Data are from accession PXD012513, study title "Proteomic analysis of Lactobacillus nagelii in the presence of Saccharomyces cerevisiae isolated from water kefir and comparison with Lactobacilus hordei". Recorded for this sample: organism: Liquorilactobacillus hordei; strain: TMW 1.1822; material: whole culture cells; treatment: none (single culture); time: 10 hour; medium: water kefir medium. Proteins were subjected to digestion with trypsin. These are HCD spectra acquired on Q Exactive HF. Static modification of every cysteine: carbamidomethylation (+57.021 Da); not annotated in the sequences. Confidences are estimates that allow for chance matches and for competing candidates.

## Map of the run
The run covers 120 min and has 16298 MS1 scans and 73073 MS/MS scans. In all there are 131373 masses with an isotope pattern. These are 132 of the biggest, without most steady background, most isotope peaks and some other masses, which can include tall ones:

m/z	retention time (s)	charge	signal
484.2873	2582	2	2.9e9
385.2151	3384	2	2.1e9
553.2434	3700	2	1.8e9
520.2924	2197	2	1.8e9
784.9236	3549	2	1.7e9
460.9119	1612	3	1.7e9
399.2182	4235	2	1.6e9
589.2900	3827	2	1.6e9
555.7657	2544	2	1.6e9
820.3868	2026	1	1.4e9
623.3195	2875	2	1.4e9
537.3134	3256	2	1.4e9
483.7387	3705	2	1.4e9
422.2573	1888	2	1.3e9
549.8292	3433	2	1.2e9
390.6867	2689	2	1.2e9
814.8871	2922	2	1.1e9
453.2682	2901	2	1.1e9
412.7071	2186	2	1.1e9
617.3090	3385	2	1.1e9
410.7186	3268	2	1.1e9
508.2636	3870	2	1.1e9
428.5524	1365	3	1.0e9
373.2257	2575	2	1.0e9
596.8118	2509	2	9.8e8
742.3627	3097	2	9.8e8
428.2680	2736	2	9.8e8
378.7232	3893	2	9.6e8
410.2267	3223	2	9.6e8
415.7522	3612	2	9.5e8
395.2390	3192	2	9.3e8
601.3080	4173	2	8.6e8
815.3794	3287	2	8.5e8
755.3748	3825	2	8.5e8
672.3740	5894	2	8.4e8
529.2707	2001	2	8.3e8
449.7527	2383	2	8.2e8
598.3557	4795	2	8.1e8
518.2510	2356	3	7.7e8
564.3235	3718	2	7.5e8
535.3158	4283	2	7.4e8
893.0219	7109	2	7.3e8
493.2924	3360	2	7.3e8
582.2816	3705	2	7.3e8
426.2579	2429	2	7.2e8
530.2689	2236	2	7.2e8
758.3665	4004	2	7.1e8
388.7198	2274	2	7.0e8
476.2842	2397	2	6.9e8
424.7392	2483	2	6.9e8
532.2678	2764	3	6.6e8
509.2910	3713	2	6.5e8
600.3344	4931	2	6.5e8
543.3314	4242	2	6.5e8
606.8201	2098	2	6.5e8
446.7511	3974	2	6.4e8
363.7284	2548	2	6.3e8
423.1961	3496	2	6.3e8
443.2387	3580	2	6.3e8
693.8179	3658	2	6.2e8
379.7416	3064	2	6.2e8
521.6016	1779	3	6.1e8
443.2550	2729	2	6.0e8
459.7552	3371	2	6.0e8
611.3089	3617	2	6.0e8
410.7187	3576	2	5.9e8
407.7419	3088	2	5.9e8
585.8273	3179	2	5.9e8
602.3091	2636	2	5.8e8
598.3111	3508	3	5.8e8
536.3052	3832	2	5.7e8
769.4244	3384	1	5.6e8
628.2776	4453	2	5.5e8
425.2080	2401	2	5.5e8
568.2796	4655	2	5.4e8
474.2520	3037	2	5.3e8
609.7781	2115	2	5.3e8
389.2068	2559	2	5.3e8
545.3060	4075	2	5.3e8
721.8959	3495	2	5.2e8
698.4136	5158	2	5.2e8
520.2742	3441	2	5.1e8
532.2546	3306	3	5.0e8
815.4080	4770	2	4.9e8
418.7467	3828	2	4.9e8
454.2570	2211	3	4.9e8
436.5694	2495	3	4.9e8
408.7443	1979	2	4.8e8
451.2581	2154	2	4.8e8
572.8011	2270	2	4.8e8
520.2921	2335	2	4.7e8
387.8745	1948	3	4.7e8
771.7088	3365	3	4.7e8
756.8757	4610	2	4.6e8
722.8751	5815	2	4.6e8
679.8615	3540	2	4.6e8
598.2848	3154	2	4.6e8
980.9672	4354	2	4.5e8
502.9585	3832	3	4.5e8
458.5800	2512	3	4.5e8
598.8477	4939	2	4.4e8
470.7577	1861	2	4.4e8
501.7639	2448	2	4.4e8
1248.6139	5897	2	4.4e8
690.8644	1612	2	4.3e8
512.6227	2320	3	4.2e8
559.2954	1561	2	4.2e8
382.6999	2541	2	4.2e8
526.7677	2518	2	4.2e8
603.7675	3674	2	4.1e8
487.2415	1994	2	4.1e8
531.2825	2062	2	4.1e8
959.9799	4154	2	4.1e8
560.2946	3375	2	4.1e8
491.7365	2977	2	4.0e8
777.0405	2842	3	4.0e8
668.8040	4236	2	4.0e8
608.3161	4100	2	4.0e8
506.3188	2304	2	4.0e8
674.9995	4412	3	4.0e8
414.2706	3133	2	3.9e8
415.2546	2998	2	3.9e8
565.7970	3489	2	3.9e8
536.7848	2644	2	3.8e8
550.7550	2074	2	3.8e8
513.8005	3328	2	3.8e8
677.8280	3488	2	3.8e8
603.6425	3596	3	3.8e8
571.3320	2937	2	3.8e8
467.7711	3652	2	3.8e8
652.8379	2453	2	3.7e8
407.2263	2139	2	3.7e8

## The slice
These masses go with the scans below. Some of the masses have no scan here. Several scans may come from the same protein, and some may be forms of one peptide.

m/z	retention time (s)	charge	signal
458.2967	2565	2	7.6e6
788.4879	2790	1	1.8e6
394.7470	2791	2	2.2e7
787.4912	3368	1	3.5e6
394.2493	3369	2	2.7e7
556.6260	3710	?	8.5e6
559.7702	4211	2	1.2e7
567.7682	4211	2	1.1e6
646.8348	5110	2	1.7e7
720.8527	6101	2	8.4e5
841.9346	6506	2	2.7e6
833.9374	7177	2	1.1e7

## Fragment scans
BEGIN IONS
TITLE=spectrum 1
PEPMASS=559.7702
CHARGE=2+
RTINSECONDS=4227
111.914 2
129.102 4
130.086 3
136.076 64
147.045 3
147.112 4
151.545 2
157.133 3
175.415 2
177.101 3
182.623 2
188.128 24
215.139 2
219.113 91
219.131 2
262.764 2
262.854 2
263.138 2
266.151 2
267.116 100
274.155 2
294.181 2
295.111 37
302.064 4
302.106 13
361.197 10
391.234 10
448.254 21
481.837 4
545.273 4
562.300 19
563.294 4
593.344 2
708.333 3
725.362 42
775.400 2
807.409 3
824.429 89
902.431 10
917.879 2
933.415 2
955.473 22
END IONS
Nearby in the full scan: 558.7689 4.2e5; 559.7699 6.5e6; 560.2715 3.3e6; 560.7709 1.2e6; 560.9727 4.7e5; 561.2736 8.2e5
Fragment assignments:
y1+ +K 147.112
y2+ +F 294.181
y3+ +P 391.234
y4+ +G 448.254
y5+ +N 562.300
y6+ +Y 725.362
y7+ +V 824.429
y8+ +M 955.473
b2+ +YM 295.111
y1-H2O+ 129.102
y1-NH3+ 130.086
y5-NH3+ 545.273
y6-NH3+ 708.333
y7-NH3+ 807.409
a2+ 267.116
internal VY 263.138
imm Y 136.076
Assignment: YMVYNGPFK - 99%
Source protein: Peptide ABC transporter substrate-binding protein (BSQ49_01060, A0A3S6QM83, Liquorilactobacillus hordei)

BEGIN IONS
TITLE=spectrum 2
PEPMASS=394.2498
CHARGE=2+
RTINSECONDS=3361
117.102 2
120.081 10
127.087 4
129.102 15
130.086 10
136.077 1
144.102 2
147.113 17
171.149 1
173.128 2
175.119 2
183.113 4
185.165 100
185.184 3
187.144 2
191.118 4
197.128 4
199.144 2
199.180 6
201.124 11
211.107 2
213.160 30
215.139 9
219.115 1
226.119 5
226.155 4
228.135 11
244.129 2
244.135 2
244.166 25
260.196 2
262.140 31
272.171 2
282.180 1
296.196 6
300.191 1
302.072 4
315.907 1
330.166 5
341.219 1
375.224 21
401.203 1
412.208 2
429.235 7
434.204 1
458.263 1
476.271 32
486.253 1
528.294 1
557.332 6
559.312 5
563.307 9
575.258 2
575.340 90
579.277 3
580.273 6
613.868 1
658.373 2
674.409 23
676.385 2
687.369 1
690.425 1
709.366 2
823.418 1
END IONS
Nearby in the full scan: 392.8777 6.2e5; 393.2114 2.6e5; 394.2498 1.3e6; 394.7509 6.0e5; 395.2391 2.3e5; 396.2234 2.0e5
Fragment assignments:
y1+ +K 147.113
y2+ +D 262.140
y3+ +L 375.224
y4+ +T 476.271
y5+ +V 575.340
y6+ +V 674.409
b2+ +LV 213.160
y1-H2O+ 129.102
y1-NH3+ 130.086
y2-H2O+ 244.129
y4-H2O+ 458.263
y5-H2O+ 557.332
a2+ 185.165
internal VV-CO 171.149
internal VT-CO 173.128
internal VT-H2O 183.113
internal TL-CO 187.144
internal TL-H2O 197.128
internal VV 199.144
internal VT 201.124
internal TL 215.139
internal VVT-H2O 282.180
internal VVT 300.191
internal TLD 330.166
internal VTLD 429.235
Assignment: LVVTLDK - 98%
Source protein: Peptide ABC transporter substrate-binding protein (BSQ49_01060, A0A3S6QM83, Liquorilactobacillus hordei)

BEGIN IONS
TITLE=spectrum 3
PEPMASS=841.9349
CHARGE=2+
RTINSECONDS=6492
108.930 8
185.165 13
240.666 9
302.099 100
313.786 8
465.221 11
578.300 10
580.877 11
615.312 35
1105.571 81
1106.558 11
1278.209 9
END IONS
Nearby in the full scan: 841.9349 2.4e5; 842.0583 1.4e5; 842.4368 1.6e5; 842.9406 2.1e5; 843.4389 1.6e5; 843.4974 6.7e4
Fragment assignments:
y5+ 615.312
y9+ 1105.571
b5+ 578.300
Assignment: LLM(+15.99)GFPVFFPQNEK - 60%
Source protein: Peptide ABC transporter substrate-binding protein (BSQ49_01060, A0A3S6QM83, Liquorilactobacillus hordei), if the peptide is right

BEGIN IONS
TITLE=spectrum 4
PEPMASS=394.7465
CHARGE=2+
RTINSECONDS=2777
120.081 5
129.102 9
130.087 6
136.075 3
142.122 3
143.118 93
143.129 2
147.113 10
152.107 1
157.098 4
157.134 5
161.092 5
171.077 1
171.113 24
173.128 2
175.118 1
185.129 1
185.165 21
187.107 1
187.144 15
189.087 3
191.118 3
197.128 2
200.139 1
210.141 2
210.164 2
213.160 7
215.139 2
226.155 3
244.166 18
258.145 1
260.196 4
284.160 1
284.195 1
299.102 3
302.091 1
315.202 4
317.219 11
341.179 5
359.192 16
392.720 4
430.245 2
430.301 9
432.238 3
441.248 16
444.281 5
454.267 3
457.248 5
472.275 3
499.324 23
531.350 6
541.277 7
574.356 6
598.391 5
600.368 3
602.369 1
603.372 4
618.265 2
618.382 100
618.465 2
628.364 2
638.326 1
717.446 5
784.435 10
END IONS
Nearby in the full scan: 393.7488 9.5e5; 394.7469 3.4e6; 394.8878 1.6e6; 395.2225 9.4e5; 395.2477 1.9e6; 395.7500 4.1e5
Fragment assignments:
y1+ +K 147.113
y2+ +I 260.196
y3+ +G 317.219
y4+ +L 430.301
y5+ +T 531.350
y6+ +S 618.382
y7+ +V 717.446
b2+ +AV 171.113
b3+ +S 258.145
b4+ +T 359.192
b5+ +L 472.275
y1-H2O+ 129.102
y1-NH3+ 130.087
y6-H2O+ 600.368
b4-H2O+ 341.179
b5-H2O+ 454.267
a2+ 143.118
a5+ 444.281
internal ST-CO 161.092
internal ST-H2O 171.077
internal VS 187.107
internal TL-CO 187.144
internal ST 189.087
internal TL-H2O 197.128
internal TL 215.139
internal LGI 284.195
Assignment: AVSTLGIK - 99%
Source protein: Peptide ABC transporter substrate-binding protein (BSQ49_01060, A0A3S6QM83, Liquorilactobacillus hordei)

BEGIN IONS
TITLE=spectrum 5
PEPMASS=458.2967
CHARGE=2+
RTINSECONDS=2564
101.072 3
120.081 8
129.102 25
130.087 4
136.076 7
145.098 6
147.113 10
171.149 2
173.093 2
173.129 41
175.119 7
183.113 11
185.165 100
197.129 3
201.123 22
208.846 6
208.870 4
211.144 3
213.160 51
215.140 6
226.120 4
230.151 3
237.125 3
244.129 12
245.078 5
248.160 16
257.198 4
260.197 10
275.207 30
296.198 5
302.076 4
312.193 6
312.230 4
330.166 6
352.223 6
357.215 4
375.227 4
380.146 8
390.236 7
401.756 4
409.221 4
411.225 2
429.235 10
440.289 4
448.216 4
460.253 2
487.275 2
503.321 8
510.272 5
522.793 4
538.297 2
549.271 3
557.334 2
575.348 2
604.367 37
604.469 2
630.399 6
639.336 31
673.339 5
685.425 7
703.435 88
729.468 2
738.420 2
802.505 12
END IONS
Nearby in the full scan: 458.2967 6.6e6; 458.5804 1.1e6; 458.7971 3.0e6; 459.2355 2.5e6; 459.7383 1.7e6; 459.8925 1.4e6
Against scan 2, the neutral mass is about 128.09 Da heavier. Recurring here: scan 2's b2+ and y1+. Shifted by that mass: that scan's y2+ to 390.236 (y3+ here), y3+ to 503.321 (y4+ here), y4+ to 604.367 (y5+ here), y5+ to 703.435 (y6+ here), y6+ to 802.505 (y7+ here).
Fragment assignments:
y1+ +K 147.113
y2+ +K 275.207
y3+ +D 390.236
y4+ +L 503.321
y5+ +T 604.367
y6+ +V 703.435
y6++ 352.223
y7+ +V 802.505
y7++ 401.756
b2+ +LV 213.160
b3+ +V 312.230
y1-H2O+ 129.102
y1-NH3+ 130.087
y2-H2O+ 257.198
y6-H2O+ 685.425
a2+ 185.165
internal VT-CO 173.129
internal VT-H2O 183.113
internal TL-H2O 197.129
internal VT 201.123
internal TL 215.140
internal DK 244.129
internal TLD 330.166
internal LDK 357.215
internal VTLD 429.235
Assignment: LVVTLDKK - 99%
Source protein: Peptide ABC transporter substrate-binding protein (BSQ49_01060, A0A3S6QM83, Liquorilactobacillus hordei)

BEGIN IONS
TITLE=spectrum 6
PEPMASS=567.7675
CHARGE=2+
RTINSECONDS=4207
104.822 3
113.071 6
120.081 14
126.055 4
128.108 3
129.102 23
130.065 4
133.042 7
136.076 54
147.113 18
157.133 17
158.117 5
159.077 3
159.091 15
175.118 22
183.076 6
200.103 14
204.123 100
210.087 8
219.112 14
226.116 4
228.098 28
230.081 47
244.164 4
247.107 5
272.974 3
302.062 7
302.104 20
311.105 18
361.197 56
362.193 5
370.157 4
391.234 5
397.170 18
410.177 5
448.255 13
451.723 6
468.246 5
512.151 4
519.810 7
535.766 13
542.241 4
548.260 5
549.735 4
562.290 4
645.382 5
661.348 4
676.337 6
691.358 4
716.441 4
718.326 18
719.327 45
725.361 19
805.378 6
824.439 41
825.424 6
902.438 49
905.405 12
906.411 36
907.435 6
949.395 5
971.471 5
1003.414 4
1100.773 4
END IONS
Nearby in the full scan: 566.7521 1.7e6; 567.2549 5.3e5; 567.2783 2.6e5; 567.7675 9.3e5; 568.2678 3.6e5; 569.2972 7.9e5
Against scan 1, this peptide measures about 15.99 Da heavier. Shared peaks include scan 1's y1+, y3+, y4+ and y6+. Shifted by that mass: that scan's b2+ to 311.105, y8+ to 971.471.
Fragment assignments:
y1+ +K 147.113
y3+ +PF 391.234
y4+ +G 448.255
y6+ +YN 725.361
y8+ +M(+15.99)V 971.471
b2+ +YM(+15.99) 311.105
b3+ +V 410.177
y1-H2O+ 129.102
b2-CH4SO+ 247.107
parent-CH4SO++ 535.766
imm F 120.081
imm Y 136.076
Assignment: YM(+15.99)VYNGPFK - 99%
Source protein: Peptide ABC transporter substrate-binding protein (BSQ49_01060, A0A3S6QM83, Liquorilactobacillus hordei)

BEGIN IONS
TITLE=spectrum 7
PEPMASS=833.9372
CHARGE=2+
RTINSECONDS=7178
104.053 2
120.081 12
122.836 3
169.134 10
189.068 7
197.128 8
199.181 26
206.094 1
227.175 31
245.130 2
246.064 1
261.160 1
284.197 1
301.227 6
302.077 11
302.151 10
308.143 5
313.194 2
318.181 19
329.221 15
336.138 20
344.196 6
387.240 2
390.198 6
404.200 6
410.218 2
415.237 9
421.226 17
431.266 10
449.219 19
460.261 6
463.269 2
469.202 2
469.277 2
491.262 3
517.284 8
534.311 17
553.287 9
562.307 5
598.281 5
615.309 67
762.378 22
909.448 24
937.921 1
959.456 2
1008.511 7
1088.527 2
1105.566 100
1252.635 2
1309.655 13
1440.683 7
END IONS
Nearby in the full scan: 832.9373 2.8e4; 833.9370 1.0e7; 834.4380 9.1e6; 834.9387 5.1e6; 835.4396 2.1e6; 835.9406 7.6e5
Fragment assignments:
y3+ +NEK 390.198
y5+ +PQ 615.309
y6+ +F 762.378
y7+ +F 909.448
y8+ +V 1008.511
y9+ +P 1105.566
y9++ 553.287
y10+ +F 1252.635
y11+ +G 1309.655
b2+ +LL 227.175
b4+ +MG 415.237
b5+ +F 562.307
y5-NH3+ 598.281
a2+ 199.181
a4+ 387.240
a5+ 534.311
internal PV-CO 169.134
internal MG 189.068
internal PV 197.128
internal LM 245.130
internal LMG 302.151
internal MGF 336.138
internal FPV 344.196
internal LMGF 449.219
internal PQNE 469.202
internal FPVF 491.262
imm M 104.053
imm F 120.081
Assignment: LLMGFPVFFPQNEK - 99%
Source protein: Peptide ABC transporter substrate-binding protein (BSQ49_01060, A0A3S6QM83, Liquorilactobacillus hordei)

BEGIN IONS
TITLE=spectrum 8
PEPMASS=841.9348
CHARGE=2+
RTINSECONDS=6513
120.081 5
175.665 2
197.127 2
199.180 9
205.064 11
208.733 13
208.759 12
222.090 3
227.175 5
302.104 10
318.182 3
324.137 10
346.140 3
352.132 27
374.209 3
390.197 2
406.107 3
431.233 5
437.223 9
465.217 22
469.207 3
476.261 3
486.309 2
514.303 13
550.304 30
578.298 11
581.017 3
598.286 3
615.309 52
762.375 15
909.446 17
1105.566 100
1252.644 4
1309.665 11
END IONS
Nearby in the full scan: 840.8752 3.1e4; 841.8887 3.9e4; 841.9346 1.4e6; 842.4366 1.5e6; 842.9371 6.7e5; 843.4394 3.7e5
Relative to scan 7, the neutral mass is about 16.00 Da heavier. Shared peaks include scan 7's b2+, y3+, y5+, y6+, y7+, y9+, y10+ and y11+. Moved by the same mass: that scan's b4+ to 431.233, b5+ to 578.298.
Fragment assignments:
y3+ +NEK 390.197
y5+ +PQ 615.309
y6+ +F 762.375
y7+ +F 909.446
y9+ +PV 1105.566
y10+ +F 1252.644
y11+ +G 1309.665
b2+ +LL 227.175
b3+ +M(+15.99) 374.209
b4+ +G 431.233
b5+ +F 578.298
y5-NH3+ 598.286
b5-CH4SO+ 514.303
a2+ 199.180
a5+ 550.304
internal PV 197.127
internal M(+15.99)G 205.064
internal M(+15.99)GF 352.132
internal LM(+15.99)GF 465.217
internal PQNE 469.207
imm F 120.081
Assignment: LLM(+15.99)GFPVFFPQNEK - 99%
Source protein: Peptide ABC transporter substrate-binding protein (BSQ49_01060, A0A3S6QM83, Liquorilactobacillus hordei)

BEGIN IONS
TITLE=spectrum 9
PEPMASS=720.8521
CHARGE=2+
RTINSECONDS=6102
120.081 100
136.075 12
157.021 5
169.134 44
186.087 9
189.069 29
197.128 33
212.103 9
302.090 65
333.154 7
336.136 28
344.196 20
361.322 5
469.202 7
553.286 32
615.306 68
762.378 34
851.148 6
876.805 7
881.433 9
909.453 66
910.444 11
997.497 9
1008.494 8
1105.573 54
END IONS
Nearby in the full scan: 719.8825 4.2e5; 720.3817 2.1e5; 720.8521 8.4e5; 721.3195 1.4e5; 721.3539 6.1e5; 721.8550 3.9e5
Against scan 7, this peptide measures about 226.17 Da lighter. Recurring here: scan 7's y5+, y6+, y7+, y9+ and y9++. Moved by the same mass: scan 7's b4+ to 189.069 (b2+ here), b5+ to 336.136 (b3+ here).
Fragment assignments:
y5+ 615.306
y6+ +F 762.378
y7+ +F 909.453
y9+ +PV 1105.573
y9++ 553.286
b2+ +MG 189.069
b3+ +F 336.136
internal PV-CO 169.134
internal PV 197.128
internal FPV 344.196
internal PQNE 469.202
imm F 120.081
Assignment: MGFPVFFPQNEK - 90%
Source protein: Peptide ABC transporter substrate-binding protein (BSQ49_01060, A0A3S6QM83, Liquorilactobacillus hordei)

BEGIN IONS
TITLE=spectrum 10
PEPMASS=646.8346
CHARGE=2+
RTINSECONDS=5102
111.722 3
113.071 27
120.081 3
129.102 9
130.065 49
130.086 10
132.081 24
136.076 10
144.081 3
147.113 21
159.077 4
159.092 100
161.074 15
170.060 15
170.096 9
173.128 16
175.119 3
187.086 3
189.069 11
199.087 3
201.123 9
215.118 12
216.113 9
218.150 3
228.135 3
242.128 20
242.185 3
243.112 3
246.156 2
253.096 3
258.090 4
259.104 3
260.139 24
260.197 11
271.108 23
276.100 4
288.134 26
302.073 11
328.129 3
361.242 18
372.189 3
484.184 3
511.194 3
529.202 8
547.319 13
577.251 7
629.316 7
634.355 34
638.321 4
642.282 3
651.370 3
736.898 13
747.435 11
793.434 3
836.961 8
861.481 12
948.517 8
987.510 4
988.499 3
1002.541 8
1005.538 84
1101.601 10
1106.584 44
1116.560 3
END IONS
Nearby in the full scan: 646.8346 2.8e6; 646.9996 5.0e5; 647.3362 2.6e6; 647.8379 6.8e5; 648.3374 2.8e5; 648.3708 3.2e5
Fragment assignments:
y1+ +K 147.113
y2+ +L 260.197
y3+ +T 361.242
y4+ +W 547.319
y5+ +S 634.355
y6+ +L 747.435
y7+ +N 861.481
y8+ +S 948.517
y9+ +G 1005.538
y10+ +T 1106.584
b2+ +WT 288.134
y1-H2O+ 129.102
y1-NH3+ 130.086
y2-H2O+ 242.185
y9-H2O+ 987.510
y9-NH3+ 988.499
b5-NH3+ 529.202
b6-NH3+ 642.282
a2+ 260.139
parent-NH3++ 638.321
internal TG 159.077
internal LS-CO 173.128
internal LS 201.123
internal NL 228.135
internal GSN 259.104
internal GSNL 372.189
imm W 159.092
Assignment: WTGSNLSWTLK - 99%
Source protein: Peptide ABC transporter substrate-binding protein (BSQ49_01060, A0A3S6QM83, Liquorilactobacillus hordei)

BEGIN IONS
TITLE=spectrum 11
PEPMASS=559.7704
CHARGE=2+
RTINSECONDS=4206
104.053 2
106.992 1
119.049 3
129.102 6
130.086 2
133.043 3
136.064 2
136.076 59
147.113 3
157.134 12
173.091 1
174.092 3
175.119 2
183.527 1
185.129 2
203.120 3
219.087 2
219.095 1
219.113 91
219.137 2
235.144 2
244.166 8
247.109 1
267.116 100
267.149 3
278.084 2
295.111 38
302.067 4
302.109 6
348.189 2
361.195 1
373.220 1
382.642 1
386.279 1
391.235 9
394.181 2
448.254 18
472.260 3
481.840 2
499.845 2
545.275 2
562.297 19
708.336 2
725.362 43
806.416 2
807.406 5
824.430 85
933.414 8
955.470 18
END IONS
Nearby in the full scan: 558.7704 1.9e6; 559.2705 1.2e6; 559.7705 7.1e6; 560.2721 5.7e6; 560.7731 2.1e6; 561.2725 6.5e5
The same precursor as scan 1 and at about the same time. The peaks in common include that scan's b2+, y1+, y3+, y4+, y5+, y6+, y7+ and y8+.
Fragment assignments:
y1+ +K 147.113
y3+ +PF 391.235
y4+ +G 448.254
y5+ +N 562.297
y6+ +Y 725.362
y7+ +V 824.430
y8+ +M 955.470
b2+ +YM 295.111
b3+ +V 394.181
y1-H2O+ 129.102
y1-NH3+ 130.086
y3-H2O+ 373.220
y5-NH3+ 545.275
y6-NH3+ 708.336
y7-NH3+ 807.406
a2+ 267.116
imm M 104.053
imm Y 136.076
Assignment: YMVYNGPFK - 99%
Source protein: Peptide ABC transporter substrate-binding protein (BSQ49_01060, A0A3S6QM83, Liquorilactobacillus hordei)

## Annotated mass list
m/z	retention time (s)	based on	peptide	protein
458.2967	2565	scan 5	LVVTLDKK	Peptide ABC transporter substrate-binding protein (A0A3S6QM83)
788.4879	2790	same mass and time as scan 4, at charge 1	AVSTLGIK	Peptide ABC transporter substrate-binding protein (A0A3S6QM83)
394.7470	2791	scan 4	AVSTLGIK	Peptide ABC transporter substrate-binding protein (A0A3S6QM83)
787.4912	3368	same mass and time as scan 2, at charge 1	LVVTLDK	Peptide ABC transporter substrate-binding protein (A0A3S6QM83)
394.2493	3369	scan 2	LVVTLDK	Peptide ABC transporter substrate-binding protein (A0A3S6QM83)
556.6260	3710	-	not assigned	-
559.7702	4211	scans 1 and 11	YMVYNGPFK	Peptide ABC transporter substrate-binding protein (A0A3S6QM83)
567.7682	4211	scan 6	YM(+15.99)VYNGPFK	Peptide ABC transporter substrate-binding protein (A0A3S6QM83)
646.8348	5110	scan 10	WTGSNLSWTLK	Peptide ABC transporter substrate-binding protein (A0A3S6QM83)
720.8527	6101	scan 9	MGFPVFFPQNEK	Peptide ABC transporter substrate-binding protein (A0A3S6QM83)
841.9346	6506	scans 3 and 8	LLM(+15.99)GFPVFFPQNEK	Peptide ABC transporter substrate-binding protein (A0A3S6QM83)
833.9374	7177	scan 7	LLMGFPVFFPQNEK	Peptide ABC transporter substrate-binding protein (A0A3S6QM83)

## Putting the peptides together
- Scans 1, 2, 4, 5, 6, 7, 8, 9, 10 and 11: 7 peptides of Peptide ABC transporter substrate-binding protein (BSQ49_01060, A0A3S6QM83, Liquorilactobacillus hordei). These scans cover residues 150-157, 164-171, 177-190, 205-213 and 217-227 of its 541 residues. Scan 3 may belong here too.